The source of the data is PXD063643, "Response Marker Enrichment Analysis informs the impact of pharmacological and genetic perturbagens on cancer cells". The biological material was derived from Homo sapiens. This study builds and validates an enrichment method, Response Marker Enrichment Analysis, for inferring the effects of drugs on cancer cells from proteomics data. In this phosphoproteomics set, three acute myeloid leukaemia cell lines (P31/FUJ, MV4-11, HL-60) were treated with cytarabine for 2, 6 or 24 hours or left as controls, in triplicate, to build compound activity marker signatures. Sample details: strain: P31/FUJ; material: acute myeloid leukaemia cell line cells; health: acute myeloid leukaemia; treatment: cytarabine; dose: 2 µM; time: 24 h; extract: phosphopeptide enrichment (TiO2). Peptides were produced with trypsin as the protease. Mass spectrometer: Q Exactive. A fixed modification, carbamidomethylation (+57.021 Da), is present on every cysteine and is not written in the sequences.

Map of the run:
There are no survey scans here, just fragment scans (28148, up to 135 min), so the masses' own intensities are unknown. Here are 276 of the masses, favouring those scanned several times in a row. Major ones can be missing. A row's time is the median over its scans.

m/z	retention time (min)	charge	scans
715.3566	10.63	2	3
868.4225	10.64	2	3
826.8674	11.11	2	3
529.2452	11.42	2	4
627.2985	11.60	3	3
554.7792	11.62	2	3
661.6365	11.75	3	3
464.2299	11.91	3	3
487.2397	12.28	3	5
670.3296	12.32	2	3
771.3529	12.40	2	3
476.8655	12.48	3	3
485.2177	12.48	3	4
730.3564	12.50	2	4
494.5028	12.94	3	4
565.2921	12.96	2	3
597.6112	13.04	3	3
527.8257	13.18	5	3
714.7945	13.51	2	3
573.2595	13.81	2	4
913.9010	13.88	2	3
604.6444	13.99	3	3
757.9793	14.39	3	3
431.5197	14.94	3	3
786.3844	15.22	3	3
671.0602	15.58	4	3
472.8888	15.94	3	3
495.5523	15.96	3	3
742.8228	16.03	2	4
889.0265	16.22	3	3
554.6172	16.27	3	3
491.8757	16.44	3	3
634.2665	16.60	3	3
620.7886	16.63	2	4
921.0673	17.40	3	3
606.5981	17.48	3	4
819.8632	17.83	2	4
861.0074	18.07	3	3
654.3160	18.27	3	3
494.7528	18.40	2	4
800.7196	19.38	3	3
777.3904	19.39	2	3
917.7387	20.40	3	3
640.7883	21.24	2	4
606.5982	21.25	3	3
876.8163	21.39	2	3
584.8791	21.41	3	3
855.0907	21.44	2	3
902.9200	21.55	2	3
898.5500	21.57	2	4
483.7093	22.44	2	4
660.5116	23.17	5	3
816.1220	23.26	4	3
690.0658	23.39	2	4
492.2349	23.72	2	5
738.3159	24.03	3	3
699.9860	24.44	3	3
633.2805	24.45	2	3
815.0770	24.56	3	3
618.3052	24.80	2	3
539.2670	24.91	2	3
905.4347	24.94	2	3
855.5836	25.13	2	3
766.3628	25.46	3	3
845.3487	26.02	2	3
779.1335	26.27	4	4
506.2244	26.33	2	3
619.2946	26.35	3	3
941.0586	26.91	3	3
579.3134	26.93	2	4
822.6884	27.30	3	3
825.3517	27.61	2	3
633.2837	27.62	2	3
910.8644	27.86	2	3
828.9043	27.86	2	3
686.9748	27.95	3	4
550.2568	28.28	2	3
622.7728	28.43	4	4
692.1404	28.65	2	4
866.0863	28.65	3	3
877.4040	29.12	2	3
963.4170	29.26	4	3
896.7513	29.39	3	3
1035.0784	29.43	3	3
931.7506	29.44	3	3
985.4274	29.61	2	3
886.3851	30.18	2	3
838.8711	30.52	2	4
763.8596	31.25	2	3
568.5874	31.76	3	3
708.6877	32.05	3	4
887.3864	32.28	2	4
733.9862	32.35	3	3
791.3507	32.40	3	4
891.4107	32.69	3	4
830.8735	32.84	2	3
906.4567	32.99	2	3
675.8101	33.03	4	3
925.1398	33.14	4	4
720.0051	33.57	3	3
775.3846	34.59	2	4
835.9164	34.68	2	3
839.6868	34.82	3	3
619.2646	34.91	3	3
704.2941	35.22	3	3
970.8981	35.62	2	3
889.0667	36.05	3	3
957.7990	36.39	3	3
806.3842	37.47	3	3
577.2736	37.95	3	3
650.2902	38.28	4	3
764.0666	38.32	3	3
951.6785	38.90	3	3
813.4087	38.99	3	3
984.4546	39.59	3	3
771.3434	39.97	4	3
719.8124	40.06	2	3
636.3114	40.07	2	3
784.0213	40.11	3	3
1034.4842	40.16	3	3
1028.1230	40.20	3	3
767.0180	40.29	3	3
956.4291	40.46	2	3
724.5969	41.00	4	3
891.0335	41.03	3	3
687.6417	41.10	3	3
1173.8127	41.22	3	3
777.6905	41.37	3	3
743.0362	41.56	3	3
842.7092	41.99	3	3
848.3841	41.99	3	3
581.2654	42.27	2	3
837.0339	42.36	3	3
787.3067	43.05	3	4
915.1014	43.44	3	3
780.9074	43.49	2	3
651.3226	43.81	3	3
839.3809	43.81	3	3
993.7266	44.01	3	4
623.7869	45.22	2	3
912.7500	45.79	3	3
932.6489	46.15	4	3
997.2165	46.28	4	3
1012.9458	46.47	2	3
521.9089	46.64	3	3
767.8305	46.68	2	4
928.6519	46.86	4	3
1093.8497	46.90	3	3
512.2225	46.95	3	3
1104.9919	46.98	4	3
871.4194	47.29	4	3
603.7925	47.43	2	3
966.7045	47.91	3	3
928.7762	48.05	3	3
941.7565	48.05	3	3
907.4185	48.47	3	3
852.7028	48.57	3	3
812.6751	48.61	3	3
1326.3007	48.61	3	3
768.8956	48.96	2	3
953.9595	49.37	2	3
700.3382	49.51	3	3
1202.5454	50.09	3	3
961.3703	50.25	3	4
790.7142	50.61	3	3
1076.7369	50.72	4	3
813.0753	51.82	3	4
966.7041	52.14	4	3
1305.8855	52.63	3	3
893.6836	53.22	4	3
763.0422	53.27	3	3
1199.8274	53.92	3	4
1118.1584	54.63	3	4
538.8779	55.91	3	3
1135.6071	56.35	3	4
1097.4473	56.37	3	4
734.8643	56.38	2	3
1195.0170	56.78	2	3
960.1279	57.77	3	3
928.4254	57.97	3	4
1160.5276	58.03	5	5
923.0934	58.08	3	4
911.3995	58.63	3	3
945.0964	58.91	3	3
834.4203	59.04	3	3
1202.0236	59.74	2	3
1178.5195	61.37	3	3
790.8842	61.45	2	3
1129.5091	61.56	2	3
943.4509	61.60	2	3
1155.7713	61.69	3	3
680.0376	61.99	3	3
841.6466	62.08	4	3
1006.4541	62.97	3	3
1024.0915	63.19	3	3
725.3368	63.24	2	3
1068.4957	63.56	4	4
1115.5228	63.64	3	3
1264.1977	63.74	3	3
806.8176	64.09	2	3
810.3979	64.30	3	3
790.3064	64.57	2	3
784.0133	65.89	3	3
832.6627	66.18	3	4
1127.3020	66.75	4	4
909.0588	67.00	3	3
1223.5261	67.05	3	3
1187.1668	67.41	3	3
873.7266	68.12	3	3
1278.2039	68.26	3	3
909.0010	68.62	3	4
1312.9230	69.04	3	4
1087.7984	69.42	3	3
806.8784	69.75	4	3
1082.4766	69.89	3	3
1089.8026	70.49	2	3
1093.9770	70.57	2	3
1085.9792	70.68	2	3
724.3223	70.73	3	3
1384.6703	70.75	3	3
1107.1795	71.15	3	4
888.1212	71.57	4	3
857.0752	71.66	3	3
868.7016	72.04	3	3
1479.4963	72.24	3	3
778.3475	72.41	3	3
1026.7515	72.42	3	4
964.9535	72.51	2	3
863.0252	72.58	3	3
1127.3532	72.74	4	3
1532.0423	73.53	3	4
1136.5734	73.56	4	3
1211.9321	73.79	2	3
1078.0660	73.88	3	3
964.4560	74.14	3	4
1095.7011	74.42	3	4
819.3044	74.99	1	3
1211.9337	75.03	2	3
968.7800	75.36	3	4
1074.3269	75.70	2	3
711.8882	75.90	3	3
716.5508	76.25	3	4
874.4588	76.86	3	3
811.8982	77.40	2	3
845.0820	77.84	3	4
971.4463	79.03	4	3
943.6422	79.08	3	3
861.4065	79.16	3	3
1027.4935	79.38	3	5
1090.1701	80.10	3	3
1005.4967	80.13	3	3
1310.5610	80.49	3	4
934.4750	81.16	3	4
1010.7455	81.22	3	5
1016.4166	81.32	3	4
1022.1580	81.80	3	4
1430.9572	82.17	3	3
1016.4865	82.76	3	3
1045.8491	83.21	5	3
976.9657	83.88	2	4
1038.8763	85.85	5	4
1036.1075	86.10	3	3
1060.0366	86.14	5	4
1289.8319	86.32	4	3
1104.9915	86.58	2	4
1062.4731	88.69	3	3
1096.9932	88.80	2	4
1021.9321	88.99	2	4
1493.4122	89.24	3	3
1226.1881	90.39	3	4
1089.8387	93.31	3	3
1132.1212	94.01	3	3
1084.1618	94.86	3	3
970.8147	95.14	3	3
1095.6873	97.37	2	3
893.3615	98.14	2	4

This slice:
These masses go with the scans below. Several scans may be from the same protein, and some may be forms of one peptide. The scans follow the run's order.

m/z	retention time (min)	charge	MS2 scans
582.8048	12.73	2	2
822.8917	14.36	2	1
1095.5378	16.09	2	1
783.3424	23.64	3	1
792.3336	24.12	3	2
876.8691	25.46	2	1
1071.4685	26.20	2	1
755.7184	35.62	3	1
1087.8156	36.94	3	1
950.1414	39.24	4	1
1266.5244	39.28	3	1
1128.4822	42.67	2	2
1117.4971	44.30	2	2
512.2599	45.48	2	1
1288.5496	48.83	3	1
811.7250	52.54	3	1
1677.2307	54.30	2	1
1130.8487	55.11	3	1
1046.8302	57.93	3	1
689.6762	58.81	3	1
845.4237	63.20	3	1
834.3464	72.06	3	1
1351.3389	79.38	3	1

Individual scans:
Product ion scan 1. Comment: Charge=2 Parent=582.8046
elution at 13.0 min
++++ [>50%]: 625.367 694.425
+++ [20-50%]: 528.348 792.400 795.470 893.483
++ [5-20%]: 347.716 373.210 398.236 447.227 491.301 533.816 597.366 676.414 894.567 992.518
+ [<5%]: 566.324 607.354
Putative peptide: ATVTPS(ph)PVKGK
How sure: near certain, 99%
From: Nuclear ubiquitous casein and cyclin-dependent kinase substrate 1 (NUCKS1, Q9H1E3)
Fragment assignments:
| m/z | ion |
|---|---|
| 694.43 | y7-H3PO4+ |
| 792.40 | y7+ |
| 795.47 | y8-H3PO4+ |
| 528.35 | y5+ |
| 597.37 | y6-H3PO4+ |
| 347.72 | y7-H3PO4++ |
| 373.21 | b4+ |
| 533.82 | parent-H3PO4++ |
| 447.23 | y8++ |
| 398.24 | y8-H3PO4++ |
| 992.52 | y9+ |

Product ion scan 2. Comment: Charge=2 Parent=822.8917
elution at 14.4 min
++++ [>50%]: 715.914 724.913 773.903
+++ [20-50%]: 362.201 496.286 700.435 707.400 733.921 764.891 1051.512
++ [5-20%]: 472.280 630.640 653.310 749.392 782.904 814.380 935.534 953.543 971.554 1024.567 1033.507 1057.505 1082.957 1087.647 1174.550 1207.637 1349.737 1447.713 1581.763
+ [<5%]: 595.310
Putative peptide: KINS(ph)APSS(ph)PIKTNK
How sure: likely, 75%
Alternative assignments: KINS(ph)APS(ph)SPIKTNK [long shot, 10%]
The peaks do not settle the modification site.
From: Transcription factor E2F8 (E2F8, A0AVK6)
Fragment assignments (best match):
| m/z | ion |
|---|---|
| 773.90 | parent-H3PO4++ |
| 496.29 | b5-H3PO4+ |
| 1051.51 | y9+ |
| 362.20 | y3+ |
| 700.44 | y6+ |
| 653.31 | y12-H3PO4++ |
| 953.54 | y9-H3PO4+ |
| 1033.51 | y9-H2O+ |
| 814.38 | parent-NH3++ |
| 1057.51 | b10-H3PO4+ |
| 1024.57 | y10-H3PO4+ |
| 472.28 | y4-H2O+ |

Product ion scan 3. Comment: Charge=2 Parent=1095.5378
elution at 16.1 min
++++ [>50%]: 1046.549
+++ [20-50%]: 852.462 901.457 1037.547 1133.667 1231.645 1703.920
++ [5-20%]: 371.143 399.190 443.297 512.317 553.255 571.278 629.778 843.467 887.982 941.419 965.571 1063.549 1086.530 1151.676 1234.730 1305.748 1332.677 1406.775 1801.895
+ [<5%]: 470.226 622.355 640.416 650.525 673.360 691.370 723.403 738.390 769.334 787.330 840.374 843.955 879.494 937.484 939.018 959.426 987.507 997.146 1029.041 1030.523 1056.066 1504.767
Putative peptide: SETAPAETATPAPVEKS(ph)PAKK
How sure: near certain, 99%
From: Histone H1.5 (H1-5, P16401)
Fragment assignments:
| m/z | ion |
|---|---|
| 1046.55 | parent-H3PO4++ |
| 1133.67 | y11-H3PO4+ |
| 1231.65 | y11+ |
| 852.46 | y17-H3PO4++ |
| 1703.92 | y17-H3PO4+ |
| 901.46 | y17++ |
| 1086.53 | parent-H2O++ |
| 443.30 | y4+ |
| 1801.90 | y17+ |
| 1234.73 | y12-H3PO4+ |
| 1063.55 | y9+ |
| 1332.68 | y12+ |
| 1406.78 | y14-H3PO4+ |
| 965.57 | y9-H3PO4+ |
| 1305.75 | y13-H3PO4+ |
| 887.98 | y18-H3PO4++ |
| 512.32 | y5-H3PO4+ |
| 941.42 | b10-H2O+ |
| 1504.77 | y14+ |
| 470.23 | internal PAETA |
| 959.43 | b10+ |
| 622.36 | internal PAPVEK |
| 840.37 | b9-H2O+ |
| 987.51 | y19++ |
| 738.39 | y6+ |
| 640.42 | y6-H3PO4+ |
| 769.33 | b8-H2O+ |

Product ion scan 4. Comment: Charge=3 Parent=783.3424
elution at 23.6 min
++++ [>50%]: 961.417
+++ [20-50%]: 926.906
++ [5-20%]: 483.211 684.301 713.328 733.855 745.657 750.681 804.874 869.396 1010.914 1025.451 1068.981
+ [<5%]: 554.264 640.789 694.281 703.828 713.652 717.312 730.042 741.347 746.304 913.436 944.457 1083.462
Putative peptide: LSKS(ph)DEQLSSLDRDSGQCSR
How sure: very likely, 90%
Alternative assignments: LS(ph)KSDEQLSSLDRDSGQCSR [long shot, 10%]
The peaks do not settle the modification site.
From: Rap guanine nucleotide exchange factor 1 (RAPGEF1, Q13905)
Fragment assignments (best match):
| m/z | ion |
|---|---|
| 961.42 | y17-H3PO4++ |
| 926.91 | y16++ |
| 684.30 | y12++ |
| 869.40 | y15++ |
| 750.68 | parent-H3PO4+++ |
| 483.21 | y8++ |
| 1068.98 | y19-H3PO4++ |
| 804.87 | y14++ |
| 1025.45 | y18-H3PO4++ |
| 640.79 | y11++ |
| 694.28 | y6+ |

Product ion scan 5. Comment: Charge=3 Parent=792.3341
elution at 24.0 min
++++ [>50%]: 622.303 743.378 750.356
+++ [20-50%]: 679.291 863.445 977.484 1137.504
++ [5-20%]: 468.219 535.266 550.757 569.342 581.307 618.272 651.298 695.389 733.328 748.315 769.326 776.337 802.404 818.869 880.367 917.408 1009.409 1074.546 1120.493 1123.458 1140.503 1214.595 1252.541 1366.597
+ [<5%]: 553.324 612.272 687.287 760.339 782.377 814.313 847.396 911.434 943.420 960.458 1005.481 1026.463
Putative peptide: RNS(ph)QISNENDCNLQSCSLR
How sure: near certain, 98%
From: RecQ-mediated genome instability protein 1 (RMI1, Q9H9A7)
Fragment assignments:
| m/z | ion |
|---|---|
| 750.36 | y6+ |
| 622.30 | y5+ |
| 679.29 | b5+ |
| 1137.50 | y9+ |
| 863.45 | y7+ |
| 977.48 | y8+ |
| 733.33 | y6-NH3+ |
| 748.32 | y12++ |
| 1252.54 | y10+ |
| 651.30 | a5+ |
| 535.27 | y4+ |
| 880.37 | b7+ |
| 1009.41 | b8+ |
| 1140.50 | b10-H3PO4+ |
| 1120.49 | y9-NH3+ |
| 1123.46 | b9+ |
| 960.46 | y8-NH3+ |
| 911.43 | b8-H3PO4+ |

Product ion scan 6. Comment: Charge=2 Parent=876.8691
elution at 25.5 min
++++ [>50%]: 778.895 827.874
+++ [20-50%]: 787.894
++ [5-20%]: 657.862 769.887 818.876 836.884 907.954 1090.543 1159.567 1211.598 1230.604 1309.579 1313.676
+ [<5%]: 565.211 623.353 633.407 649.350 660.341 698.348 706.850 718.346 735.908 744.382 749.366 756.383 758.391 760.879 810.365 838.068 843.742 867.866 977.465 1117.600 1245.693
Putative peptide: S(ph)RTAS(ph)LTSAASVDGNR
How sure: likely, 80%
Alternative assignments: SRT(ph)AS(ph)LTSAASVDGNR [long shot, 5%]
The peaks do not settle the modification site.
From: Protein NDRG2 (NDRG2, Q9UN36)
Fragment assignments (best match):
| m/z | ion |
|---|---|
| 827.87 | parent-H3PO4++ |
| 1230.60 | y13-H3PO4+ |
| 1309.58 | b13-H3PO4+ |
| 1159.57 | y12-H3PO4+ |
| 1090.54 | y11+ |
| 867.87 | parent-H2O++ |
| 977.47 | y10+ |
| 565.21 | b5-H3PO4+ |
| 718.35 | y7+ |
| 744.38 | y15-H3PO4++ |

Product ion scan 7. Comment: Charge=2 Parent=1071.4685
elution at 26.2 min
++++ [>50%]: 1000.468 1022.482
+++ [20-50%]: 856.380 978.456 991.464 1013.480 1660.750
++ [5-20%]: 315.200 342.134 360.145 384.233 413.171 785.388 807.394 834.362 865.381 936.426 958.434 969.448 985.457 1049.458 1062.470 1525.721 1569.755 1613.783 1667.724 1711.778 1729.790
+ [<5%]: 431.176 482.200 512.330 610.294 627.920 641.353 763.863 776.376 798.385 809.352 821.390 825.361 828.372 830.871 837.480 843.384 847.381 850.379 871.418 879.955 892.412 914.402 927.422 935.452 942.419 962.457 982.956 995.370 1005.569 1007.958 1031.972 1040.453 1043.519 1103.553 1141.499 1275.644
Putative peptide: S(ph)ETAPAETATPAPVEKS(ph)PAK
How sure: likely, 80%
Alternative assignments: SET(ph)APAETATPAPVEKS(ph)PAK [long shot, 10%]
The peaks do not settle the modification site.
From: Histone H1.5 (H1-5, P16401)
Fragment assignments (best match):
| m/z | ion |
|---|---|
| 1022.48 | parent-H3PO4++ |
| 1660.75 | b16+ |
| 1062.47 | parent-H2O++ |
| 865.38 | b17-H3PO4++ |
| 315.20 | y3+ |
| 1729.79 | b17-H3PO4+ |
| 935.45 | y8+ |
| 830.87 | b16++ |
| 1103.55 | y10+ |
| 1005.57 | y10-H3PO4+ |
| 821.39 | y7-NH3+ |
| 1275.64 | y12+ |
| 482.20 | y4+ |
| 641.35 | y6-H3PO4+ |
| 837.48 | y8-H3PO4+ |
| 610.29 | y5+ |

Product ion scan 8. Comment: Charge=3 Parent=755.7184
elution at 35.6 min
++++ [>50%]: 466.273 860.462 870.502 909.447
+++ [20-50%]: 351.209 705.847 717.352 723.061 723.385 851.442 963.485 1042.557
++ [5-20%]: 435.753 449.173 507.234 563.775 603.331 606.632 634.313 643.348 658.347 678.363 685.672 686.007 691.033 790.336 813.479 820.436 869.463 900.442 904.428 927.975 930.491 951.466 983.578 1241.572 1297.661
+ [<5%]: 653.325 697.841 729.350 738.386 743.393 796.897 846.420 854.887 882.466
Putative peptide: KLASQGDS(ph)ISSQLGPIHPPPR
How sure: toss-up, 45%
Alternative assignments: KLASQGDSISS(ph)QLGPIHPPPR [long shot, 15%]; KLASQGDSIS(ph)SQLGPIHPPPR [long shot, 15%]; KLAS(ph)QGDSISSQLGPIHPPPR [long shot, 10%]
The peaks do not settle the modification site.
From: Far upstream element-binding protein 2 (KHSRP, Q92945)
Fragment assignments (best match):
| m/z | ion |
|---|---|
| 466.27 | y4+ |
| 870.50 | y8+ |
| 851.44 | b17-H3PO4++ |
| 723.06 | parent-H3PO4+++ |
| 963.49 | y19-H3PO4++ |
| 983.58 | y9+ |
| 813.48 | y7+ |
| 900.44 | b17++ |
| 603.33 | y5+ |
| 435.75 | y8++ |
| 1297.66 | b13-H3PO4+ |
| 927.98 | y18-H3PO4++ |
| 643.35 | y12++ |
| 820.44 | y16-H3PO4++ |
| 882.47 | b9-H3PO4+ |

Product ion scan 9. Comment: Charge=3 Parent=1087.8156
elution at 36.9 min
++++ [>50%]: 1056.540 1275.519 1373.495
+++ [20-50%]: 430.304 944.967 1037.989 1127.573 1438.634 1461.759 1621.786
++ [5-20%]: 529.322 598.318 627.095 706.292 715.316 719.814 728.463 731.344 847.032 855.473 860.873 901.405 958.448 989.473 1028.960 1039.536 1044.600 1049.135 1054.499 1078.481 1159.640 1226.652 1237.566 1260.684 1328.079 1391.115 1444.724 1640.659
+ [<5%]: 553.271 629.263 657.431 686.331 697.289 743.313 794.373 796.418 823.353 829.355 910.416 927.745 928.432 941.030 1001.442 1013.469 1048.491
Putative peptide: SQQSSGRTS(ph)GSDDPGICSNTDSTQAQVLLGK
How sure: long shot, 30%
Alternative assignments: SQQSSGRT(ph)SGSDDPGICSNTDSTQAQVLLGK [long shot, 20%]; SQQSSGRTSGS(ph)DDPGICSNTDSTQAQVLLGK [long shot, 10%]; S(ph)QQSSGRTSGSDDPGICSNTDSTQAQVLLGK [long shot, 10%]
The peaks do not settle the modification site.
From: EH domain-binding protein 1 (EHBP1, Q8NDI1), if the peptide is right
Fragment assignments (best match):
| m/z | ion |
|---|---|
| 1373.50 | b13+ |
| 1275.52 | b13-H3PO4+ |
| 1621.79 | y15+ |
| 1461.76 | y14+ |
| 944.97 | y18++ |
| 430.30 | y4+ |
| 1640.66 | b16+ |
| 728.46 | y7+ |
| 1044.60 | y10+ |
| 1260.68 | y12+ |
| 1444.72 | y14-NH3+ |
| 731.34 | b7+ |
| 901.41 | b9-H3PO4+ |
| 1159.64 | y11+ |
| 657.43 | y6+ |

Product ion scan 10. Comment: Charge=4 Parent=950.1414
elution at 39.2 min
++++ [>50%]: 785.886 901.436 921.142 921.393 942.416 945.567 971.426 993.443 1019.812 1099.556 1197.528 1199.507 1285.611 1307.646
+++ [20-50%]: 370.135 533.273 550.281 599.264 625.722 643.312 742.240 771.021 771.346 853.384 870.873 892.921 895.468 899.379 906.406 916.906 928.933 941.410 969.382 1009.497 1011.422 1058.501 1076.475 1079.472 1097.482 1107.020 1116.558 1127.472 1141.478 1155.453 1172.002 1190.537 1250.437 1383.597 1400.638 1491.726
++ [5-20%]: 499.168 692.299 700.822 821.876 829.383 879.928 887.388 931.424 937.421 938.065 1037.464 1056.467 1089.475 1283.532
Putative peptide: QEEEQDLDGEKGPSSEGPEEEDGEGFSFKYS(ph)PGK
How sure: toss-up, 60%
From: Matrix-remodeling-associated protein 7 (MXRA7, P84157), if the peptide is right
Fragment assignments:
| m/z | ion |
|---|---|
| 1197.53 | y10+ |
| 993.44 | y8+ |
| 971.43 | y18-H3PO4++ |
| 1285.61 | y12-H3PO4+ |
| 1099.56 | y10-H3PO4+ |
| 969.38 | b8-H2O+ |
| 1400.64 | y13-H3PO4+ |
| 742.24 | b6-NH3+ |
| 895.47 | y8-H3PO4+ |
| 1155.45 | b10-H2O+ |
| 1079.47 | y20-H3PO4++ |
| 1383.60 | y12+ |
| 643.31 | y12-H3PO4++ |
| 906.41 | y7+ |
| 1011.42 | y18-H2O++ |
| 533.27 | y5-H3PO4+ |
| 899.38 | b17-H2O++ |
| 550.28 | y10-H3PO4++ |
| 599.26 | y10++ |
| 692.30 | y12++ |
| 1283.53 | b11-H2O+ |
| 499.17 | b4-NH3+ |
| 700.82 | y13-H3PO4++ |

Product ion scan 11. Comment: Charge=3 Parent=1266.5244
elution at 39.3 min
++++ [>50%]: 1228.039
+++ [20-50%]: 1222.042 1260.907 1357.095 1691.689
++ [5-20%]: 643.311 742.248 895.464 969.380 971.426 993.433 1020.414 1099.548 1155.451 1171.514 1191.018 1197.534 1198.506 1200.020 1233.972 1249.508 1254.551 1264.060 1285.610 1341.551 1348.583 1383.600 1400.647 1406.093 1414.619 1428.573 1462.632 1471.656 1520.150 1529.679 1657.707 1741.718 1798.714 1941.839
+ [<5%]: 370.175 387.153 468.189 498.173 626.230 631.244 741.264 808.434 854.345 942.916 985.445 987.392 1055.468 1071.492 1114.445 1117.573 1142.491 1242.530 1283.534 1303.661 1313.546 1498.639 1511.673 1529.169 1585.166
Putative peptide: QEEEQDLDGEKGPSSEGPEEEDGEGFSFKYS(ph)PGK
How sure: near certain, 98%
From: Matrix-remodeling-associated protein 7 (MXRA7, P84157)
Fragment assignments:
| m/z | ion |
|---|---|
| 1357.10 | y26-H3PO4++ |
| 1285.61 | y12-H3PO4+ |
| 1414.62 | y27-H3PO4++ |
| 1406.09 | y26++ |
| 1383.60 | y12+ |
| 1520.15 | y28++ |
| 1200.02 | y23-H3PO4++ |
| 1264.06 | y24-H3PO4++ |
| 1529.68 | y14-H3PO4+ |
| 1099.55 | y10-H3PO4+ |
| 971.43 | y18-H3PO4++ |
| 1400.65 | y13-H3PO4+ |
| 742.25 | b6-NH3+ |
| 969.38 | b8-H2O+ |
| 1941.84 | y18-H3PO4+ |
| 1197.53 | y10+ |
| 1171.51 | y22-H3PO4++ |
| 1798.71 | b17-NH3+ |
| 1741.72 | b16-NH3+ |
| 1341.55 | b12-NH3+ |
| 895.46 | y8-H3PO4+ |
| 1020.41 | y18++ |
| 1155.45 | b10-H2O+ |
| 643.31 | y12-H3PO4++ |
| 993.43 | y8+ |
| 942.92 | y17-H3PO4++ |
| 741.26 | b6-H2O+ |
| 1283.53 | b11-H2O+ |
| 854.35 | b7-H2O+ |
| 987.39 | b8+ |
| 808.43 | y7-H3PO4+ |
| 1498.64 | y13+ |
| 468.19 | y4+ |
| 387.15 | b3+ |
| 631.24 | y5+ |

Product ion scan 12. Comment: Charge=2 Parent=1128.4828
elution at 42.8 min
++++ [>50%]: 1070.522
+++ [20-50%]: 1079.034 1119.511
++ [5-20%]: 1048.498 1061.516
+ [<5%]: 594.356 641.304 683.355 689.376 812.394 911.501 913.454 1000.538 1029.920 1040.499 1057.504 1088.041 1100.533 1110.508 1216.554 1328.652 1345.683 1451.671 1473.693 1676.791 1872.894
Putative peptide: QQEQKQYQDS(ph)TEIAS(ph)GKK
How sure: toss-up, 40%
Alternative assignments: QQEQKQY(ph)QDSTEIAS(ph)GKK [long shot, 10%]; QQEQKQYQDST(ph)EIAS(ph)GKK [long shot, 5%]
The peaks do not settle the modification site.
From: Centrosomal protein of 120 kDa (CEP120, Q8N960), if the peptide is right
Fragment assignments (best match):
| m/z | ion |
|---|---|
| 1061.52 | b8+ |
| 812.39 | y7+ |
| 913.45 | y8+ |
| 683.36 | y6+ |

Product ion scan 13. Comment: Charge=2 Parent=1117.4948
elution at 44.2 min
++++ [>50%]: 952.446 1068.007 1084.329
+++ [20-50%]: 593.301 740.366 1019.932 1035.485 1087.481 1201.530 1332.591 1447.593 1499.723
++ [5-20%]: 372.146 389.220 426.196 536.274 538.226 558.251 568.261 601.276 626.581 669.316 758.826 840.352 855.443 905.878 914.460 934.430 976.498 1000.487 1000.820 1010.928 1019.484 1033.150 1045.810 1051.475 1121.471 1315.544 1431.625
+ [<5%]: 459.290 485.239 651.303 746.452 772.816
Putative peptide: IGGDAATTVNNST(ph)PDFGFGGQK
How sure: likely, 70%
Alternative assignments: IGGDAATTVNNS(ph)TPDFGFGGQK [long shot, 15%]
The peaks do not settle the modification site.
From: Far upstream element-binding protein 2 (KHSRP, Q92945)
Fragment assignments (best match):
| m/z | ion |
|---|---|
| 952.45 | y9+ |
| 740.37 | y7+ |
| 1035.49 | y10-H3PO4+ |
| 593.30 | y6+ |
| 934.43 | y9-H2O+ |
| 389.22 | y4+ |
| 536.27 | y5+ |
| 568.26 | b7-H2O+ |
| 669.32 | b8-H2O+ |
| 485.24 | b6+ |

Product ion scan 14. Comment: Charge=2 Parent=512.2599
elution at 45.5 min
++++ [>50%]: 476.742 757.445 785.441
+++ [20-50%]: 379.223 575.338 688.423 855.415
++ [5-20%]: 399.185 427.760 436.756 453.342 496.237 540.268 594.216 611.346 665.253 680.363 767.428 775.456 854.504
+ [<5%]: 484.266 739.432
Putative peptide: APS(ph)LTDLVK
How sure: near certain, 99%
From: Zinc finger protein 609 (ZNF609, O15014)
Fragment assignments:
| m/z | ion |
|---|---|
| 757.45 | y7-H3PO4+ |
| 476.74 | y8++ |
| 379.22 | y7-H3PO4++ |
| 575.34 | y5+ |
| 688.42 | y6+ |
| 855.42 | y7+ |
| 854.50 | y8-H3PO4+ |
| 594.22 | internal PS(ph)LTD |
| 665.25 | b6+ |
| 680.36 | b7-H3PO4+ |

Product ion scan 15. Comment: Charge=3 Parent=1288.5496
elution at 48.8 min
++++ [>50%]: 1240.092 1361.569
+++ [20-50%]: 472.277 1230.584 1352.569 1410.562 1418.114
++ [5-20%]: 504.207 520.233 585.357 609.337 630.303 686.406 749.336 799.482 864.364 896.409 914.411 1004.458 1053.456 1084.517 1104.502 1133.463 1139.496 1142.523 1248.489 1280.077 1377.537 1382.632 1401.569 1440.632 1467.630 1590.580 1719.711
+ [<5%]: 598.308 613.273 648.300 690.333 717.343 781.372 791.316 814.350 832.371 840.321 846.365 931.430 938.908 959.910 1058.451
Putative peptide: DVISNTSDVIGTCEAADVAQKVDEDS(ph)AEDTQSNDGK
How sure: very likely, 90%
From: STE20-like serine/threonine-protein kinase (SLK, Q9H2G2)
Fragment assignments:
| m/z | ion |
|---|---|
| 1361.57 | y26-H3PO4++ |
| 1410.56 | y26++ |
| 1418.11 | y27-H3PO4++ |
| 1719.71 | y16-H3PO4+ |
| 1467.63 | y28-H3PO4++ |
| 749.34 | y7+ |
| 914.41 | b9-NH3+ |
| 1401.57 | y26-H2O++ |
| 1084.52 | b11-NH3+ |
| 520.23 | y5+ |
| 1377.54 | y13-H3PO4+ |
| 1248.49 | y12-H3PO4+ |
| 864.36 | y8+ |
| 1133.46 | y11-H3PO4+ |
| 630.30 | b6+ |
| 959.91 | y18-H3PO4++ |
| 648.30 | y6+ |
| 832.37 | b8+ |
| 814.35 | b8-H2O+ |
| 717.34 | b7+ |
| 1058.45 | y19++ |
| 931.43 | b9+ |
| 613.27 | b6-NH3+ |
| 846.37 | y8-H2O+ |

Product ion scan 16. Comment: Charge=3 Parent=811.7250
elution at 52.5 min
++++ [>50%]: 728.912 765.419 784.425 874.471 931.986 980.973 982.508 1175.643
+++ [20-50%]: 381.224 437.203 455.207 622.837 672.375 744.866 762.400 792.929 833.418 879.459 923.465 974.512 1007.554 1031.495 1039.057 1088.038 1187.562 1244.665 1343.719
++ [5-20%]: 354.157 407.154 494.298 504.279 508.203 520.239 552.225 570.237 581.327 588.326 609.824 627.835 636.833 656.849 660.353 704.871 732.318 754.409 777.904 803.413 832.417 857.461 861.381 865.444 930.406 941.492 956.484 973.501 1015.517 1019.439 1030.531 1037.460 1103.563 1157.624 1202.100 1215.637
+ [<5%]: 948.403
Putative peptide: EELTDYQLVS(ph)PAKNPSSLFSK
How sure: near certain, 99%
From: ATP-dependent RNA helicase DDX24 (DDX24, Q9GZR7)
Fragment assignments:
| m/z | ion |
|---|---|
| 982.51 | y18-H3PO4++ |
| 931.99 | y17-H3PO4++ |
| 1175.64 | y11+ |
| 874.47 | y16-H3PO4++ |
| 765.42 | y7+ |
| 728.91 | y14-H3PO4++ |
| 980.97 | y17++ |
| 672.38 | y13-H3PO4++ |
| 923.47 | y16++ |
| 1031.50 | y18++ |
| 622.84 | y12-H3PO4++ |
| 1039.06 | y19-H3PO4++ |
| 1343.72 | y13-H3PO4+ |
| 879.46 | y8+ |
| 1244.67 | y12-H3PO4+ |
| 833.42 | y15-NH3++ |
| 1088.04 | y19++ |
| 792.93 | y15-H3PO4++ |
| 1007.55 | y9+ |
| 455.21 | b4-H2O+ |
| 588.33 | y11++ |
| 1103.56 | y20-H3PO4++ |
| 777.90 | y14++ |
| 504.28 | y9++ |
| 570.24 | b5-H2O+ |
| 407.15 | internal DYQ |
| 508.20 | internal TDYQ |
| 1157.62 | y11-H2O+ |
| 520.24 | internal DYQL |
| 494.30 | y4+ |
| 581.33 | y5+ |

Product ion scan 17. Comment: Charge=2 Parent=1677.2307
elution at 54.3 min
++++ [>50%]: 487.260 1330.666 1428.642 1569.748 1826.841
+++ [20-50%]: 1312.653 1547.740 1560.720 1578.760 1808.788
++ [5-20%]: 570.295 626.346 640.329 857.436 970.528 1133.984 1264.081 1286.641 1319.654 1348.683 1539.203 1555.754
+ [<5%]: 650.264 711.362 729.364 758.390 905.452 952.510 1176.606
Putative peptide: TVAISDAAQLPHDYCTT(ph)PGGTLFSTT(ph)PGGTR with an M+1 precursor
How sure: likely, 80%
From: Eukaryotic translation initiation factor 4E-binding protein 2 (EIF4EBP2, Q13542), if the peptide is right
Fragment assignments:
| m/z | ion |
|---|---|
| 1826.84 | b17-H3PO4+ |
| 487.26 | y5+ |
| 1428.64 | y14+ |
| 1330.67 | y14-H3PO4+ |
| 1319.65 | b13+ |
| 570.30 | y6-H3PO4+ |
| 970.53 | b10+ |
| 857.44 | b9+ |
| 640.33 | b7-H2O+ |
| 1176.61 | y12-H3PO4+ |
| 711.36 | b8-H2O+ |
| 952.51 | b10-H2O+ |
| 905.45 | y9-H3PO4+ |
| 758.39 | y8-H3PO4+ |
| 650.26 | y6-H2O+ |
| 729.36 | b8+ |

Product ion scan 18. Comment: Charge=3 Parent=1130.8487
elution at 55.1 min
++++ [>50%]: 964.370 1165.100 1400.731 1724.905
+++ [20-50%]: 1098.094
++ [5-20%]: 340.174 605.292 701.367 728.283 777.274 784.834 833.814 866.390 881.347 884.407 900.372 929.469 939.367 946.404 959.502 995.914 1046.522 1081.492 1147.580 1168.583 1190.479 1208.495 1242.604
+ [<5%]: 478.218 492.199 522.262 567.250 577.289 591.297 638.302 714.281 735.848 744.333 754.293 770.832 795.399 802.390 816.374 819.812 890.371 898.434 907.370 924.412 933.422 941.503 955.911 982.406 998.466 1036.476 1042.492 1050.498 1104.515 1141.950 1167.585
Putative peptide: RNS(ph)PM(ox)AQT(ph)PPCHLPNIPGVTSPGTLIEDSK
How sure: very likely, 90%
From: Eukaryotic translation initiation factor 4E-binding protein 2 (EIF4EBP2, Q13542)
Fragment assignments:
| m/z | ion |
|---|---|
| 1400.73 | y14+ |
| 1724.91 | y17+ |
| 1165.10 | y22++ |
| 964.37 | b8-H3PO4+ |
| 959.50 | y9+ |
| 340.17 | b3-H3PO4+ |
| 1147.58 | y11+ |
| 784.83 | b13-H3PO4++ |
| 777.27 | b12++ |
| 728.28 | b12-H3PO4++ |
| 1046.52 | y10+ |
| 881.35 | b7+ |
| 833.81 | b13++ |
| 995.91 | b16++ |
| 939.37 | b15++ |
| 478.22 | y4+ |
| 591.30 | y5+ |
| 890.37 | b15-H3PO4++ |
| 492.20 | internal PPCH |
| 941.50 | y9-H2O+ |

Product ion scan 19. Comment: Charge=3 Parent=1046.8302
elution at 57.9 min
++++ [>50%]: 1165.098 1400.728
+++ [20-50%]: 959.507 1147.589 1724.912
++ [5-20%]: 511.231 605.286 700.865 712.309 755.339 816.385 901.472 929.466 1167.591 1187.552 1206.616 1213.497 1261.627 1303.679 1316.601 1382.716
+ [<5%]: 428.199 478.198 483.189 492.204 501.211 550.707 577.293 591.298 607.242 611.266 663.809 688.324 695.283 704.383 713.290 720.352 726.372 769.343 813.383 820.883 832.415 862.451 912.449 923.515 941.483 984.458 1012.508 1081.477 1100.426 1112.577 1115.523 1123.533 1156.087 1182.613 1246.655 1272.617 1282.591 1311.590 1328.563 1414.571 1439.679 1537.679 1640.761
Compared with scan 18, this peptide measures about 252.06 Da lighter. Shared peaks include scan 18's y5+, y9+, y11+, y14+, y17+ and y22++.
Putative peptide: NSPMAQT(ph)PPCHLPNIPGVTSPGTLIEDSK
How sure: very likely, 90%
From: Eukaryotic translation initiation factor 4E-binding protein 2 (EIF4EBP2, Q13542)
Fragment assignments:
| m/z | ion |
|---|---|
| 1400.73 | y14+ |
| 1165.10 | y22++ |
| 959.51 | y9+ |
| 1724.91 | y17+ |
| 1147.59 | y11+ |
| 700.87 | y14++ |
| 1303.68 | y13+ |
| 1382.72 | y14-H2O+ |
| 712.31 | b7-H3PO4+ |
| 605.29 | internal PPCHL |
| 1206.62 | y23-H3PO4++ |
| 1316.60 | b12-H3PO4+ |
| 1156.09 | y22-H2O++ |
| 1414.57 | b12+ |
| 1640.76 | b15-H3PO4+ |
| 862.45 | y8+ |
| 428.20 | internal PMAQ |
| 501.21 | b5+ |
| 591.30 | y5+ |
| 820.88 | b15-H3PO4++ |
| 941.48 | y9-H2O+ |
| 704.38 | y6+ |
| 1246.66 | y12+ |
| 492.20 | internal PPCH |
| 1081.48 | b20-H2O++ |
| 611.27 | b6-H2O+ |

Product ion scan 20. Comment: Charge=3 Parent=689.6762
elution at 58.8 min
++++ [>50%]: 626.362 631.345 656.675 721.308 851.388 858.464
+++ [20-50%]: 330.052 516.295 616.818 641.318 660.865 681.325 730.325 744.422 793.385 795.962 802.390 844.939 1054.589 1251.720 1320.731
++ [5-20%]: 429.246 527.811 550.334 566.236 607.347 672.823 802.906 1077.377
Putative peptide: S(ph)PLAAKS(ph)PPSLHLLEAFK with an M+1 precursor
How sure: very likely, 90%
From: Centriole and centriolar satellite protein OFD1 (OFD1, O75665)
Fragment assignments:
| m/z | ion |
|---|---|
| 626.36 | y11++ |
| 656.68 | parent-H3PO4+++ |
| 851.39 | b15++ |
| 1251.72 | y11+ |
| 1320.73 | y12-H3PO4+ |
| 660.87 | y12-H3PO4++ |
| 795.96 | y15-H3PO4++ |
| 844.94 | y15++ |
| 429.25 | y7++ |
| 607.35 | y5+ |
| 550.33 | b6-H3PO4+ |

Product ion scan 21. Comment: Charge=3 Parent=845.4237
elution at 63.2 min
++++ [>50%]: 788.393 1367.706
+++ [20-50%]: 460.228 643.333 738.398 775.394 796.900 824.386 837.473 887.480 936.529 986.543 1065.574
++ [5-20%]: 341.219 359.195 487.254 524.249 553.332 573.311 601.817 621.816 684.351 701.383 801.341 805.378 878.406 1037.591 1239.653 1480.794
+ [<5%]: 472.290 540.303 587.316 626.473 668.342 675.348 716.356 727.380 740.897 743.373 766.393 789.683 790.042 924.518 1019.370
Putative peptide: S(ph)ISVEGSSLLIGASNSLVADHLQR with an M+1 precursor
How sure: long shot, 30%
Alternative assignments: SIS(ph)VEGSSLLIGASNSLVADHLQR with an M+1 precursor [long shot, 15%]; SISVEGSS(ph)LLIGASNSLVADHLQR with an M+1 precursor [long shot, 5%]; SISVEGS(ph)SLLIGASNSLVADHLQR with an M+1 precursor [long shot, 5%]
The peaks do not settle the modification site.
From: Centriole and centriolar satellite protein OFD1 (OFD1, O75665), if the peptide is right
Fragment assignments (best match):
| m/z | ion |
|---|---|
| 1367.71 | y13+ |
| 1480.79 | y14+ |
| 1239.65 | y11+ |
| 684.35 | y13++ |
| 740.90 | y14++ |
| 668.34 | y5+ |
| 675.35 | y13-H2O++ |

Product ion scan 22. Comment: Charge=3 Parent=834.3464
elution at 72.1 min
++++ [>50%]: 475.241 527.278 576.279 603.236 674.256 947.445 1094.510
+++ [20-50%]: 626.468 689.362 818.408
Putative peptide: LAFKDNEEFESSFES(ph)AGNM(ox)PR
How sure: toss-up, 55%
From: Centriole and centriolar satellite protein OFD1 (OFD1, O75665), if the peptide is right
Fragment assignments:
| m/z | ion |
|---|---|
| 1094.51 | b9+ |
| 947.45 | b8+ |
| 689.36 | b6+ |
| 818.41 | b7+ |

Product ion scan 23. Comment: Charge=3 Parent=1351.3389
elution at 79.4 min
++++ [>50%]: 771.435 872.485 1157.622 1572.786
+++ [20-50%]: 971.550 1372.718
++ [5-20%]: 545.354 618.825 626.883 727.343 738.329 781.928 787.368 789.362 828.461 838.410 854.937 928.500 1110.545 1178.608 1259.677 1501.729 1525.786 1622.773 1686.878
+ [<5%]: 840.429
Putative peptide: VLLS(ph)PIRS(ph)PTQTVSPGLLCGELAENTWVTPEGVTLR with an M+1 precursor
How sure: toss-up, 50%
From: Rho GTPase-activating protein 31 (ARHGAP31, Q2M1Z3), if the peptide is right
Fragment assignments:
| m/z | ion |
|---|---|
| 872.49 | y8+ |
| 771.44 | y7+ |
| 1157.62 | y10+ |
| 1572.79 | y14+ |
| 1372.72 | y12+ |
| 971.55 | y9+ |
| 928.50 | b8-H3PO4+ |
| 727.34 | b12++ |

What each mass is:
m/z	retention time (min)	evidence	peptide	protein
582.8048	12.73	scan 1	ATVTPS(ph)PVKGK	NUCKS1
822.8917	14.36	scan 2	KINS(ph)APSS(ph)PIKTNK (site uncertain)	E2F8
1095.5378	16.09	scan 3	SETAPAETATPAPVEKS(ph)PAKK	H1-5
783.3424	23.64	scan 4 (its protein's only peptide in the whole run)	LSKS(ph)DEQLSSLDRDSGQCSR (site uncertain)	RAPGEF1 (rests on one peptide)
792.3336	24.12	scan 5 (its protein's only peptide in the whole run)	RNS(ph)QISNENDCNLQSCSLR	RMI1 (rests on one peptide)
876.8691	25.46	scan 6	S(ph)RTAS(ph)LTSAASVDGNR (site uncertain)	NDRG2
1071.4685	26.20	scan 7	S(ph)ETAPAETATPAPVEKS(ph)PAK (site uncertain)	H1-5
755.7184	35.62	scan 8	KLASQGDS(ph)ISSQLGPIHPPPR (site uncertain)	KHSRP
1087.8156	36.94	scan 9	SQQSSGRTS(ph)GSDDPGICSNTDSTQAQVLLGK (only a guess)	EHBP1, if the peptide is right
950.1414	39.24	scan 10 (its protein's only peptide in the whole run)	QEEEQDLDGEKGPSSEGPEEEDGEGFSFKYS(ph)PGK (uncertain)	MXRA7, if the peptide is right (rests on one peptide)
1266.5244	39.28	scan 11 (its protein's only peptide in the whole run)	QEEEQDLDGEKGPSSEGPEEEDGEGFSFKYS(ph)PGK	MXRA7 (rests on one peptide)
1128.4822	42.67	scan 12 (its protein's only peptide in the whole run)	QQEQKQYQDS(ph)TEIAS(ph)GKK (only a guess)	CEP120, if the peptide is right (rests on one peptide)
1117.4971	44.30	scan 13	IGGDAATTVNNST(ph)PDFGFGGQK (site uncertain)	KHSRP
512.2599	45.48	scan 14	APS(ph)LTDLVK	ZNF609
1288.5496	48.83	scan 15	DVISNTSDVIGTCEAADVAQKVDEDS(ph)AEDTQSNDGK	SLK
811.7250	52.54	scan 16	EELTDYQLVS(ph)PAKNPSSLFSK	DDX24
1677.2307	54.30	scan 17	TVAISDAAQLPHDYCTT(ph)PGGTLFSTT(ph)PGGTR with an M+1 precursor (uncertain)	EIF4EBP2, if the peptide is right
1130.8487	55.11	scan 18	RNS(ph)PM(ox)AQT(ph)PPCHLPNIPGVTSPGTLIEDSK	EIF4EBP2
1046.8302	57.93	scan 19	NSPMAQT(ph)PPCHLPNIPGVTSPGTLIEDSK	EIF4EBP2
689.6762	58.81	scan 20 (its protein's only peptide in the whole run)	S(ph)PLAAKS(ph)PPSLHLLEAFK with an M+1 precursor	OFD1 (rests on one peptide)
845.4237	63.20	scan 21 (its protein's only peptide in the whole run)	S(ph)ISVEGSSLLIGASNSLVADHLQR with an M+1 precursor (only a guess)	OFD1, if the peptide is right (rests on one peptide)
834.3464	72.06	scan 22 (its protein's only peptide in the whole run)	LAFKDNEEFESSFES(ph)AGNM(ox)PR (uncertain)	OFD1, if the peptide is right (rests on one peptide)
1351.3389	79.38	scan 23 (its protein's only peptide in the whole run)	VLLS(ph)PIRS(ph)PTQTVSPGLLCGELAENTWVTPEGVTLR with an M+1 precursor (only a guess)	ARHGAP31, if the peptide is right (rests on one peptide)

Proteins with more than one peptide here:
- Scans 3 and 7: 2 peptides of Histone H1.5 (H1-5, P16401). These scans cover residues 2-22 of its 226 residues.
- Scans 8 and 13: 2 peptides of Far upstream element-binding protein 2 (KHSRP, Q92945). These scans cover residues 88-109 and 122-142 of its 711 residues.
- Scans 18 and 19: 2 peptides of Eukaryotic translation initiation factor 4E-binding protein 2 (EIF4EBP2, Q13542). These scans cover residues 63-92 of its 120 residues. Scan 17 may belong here too.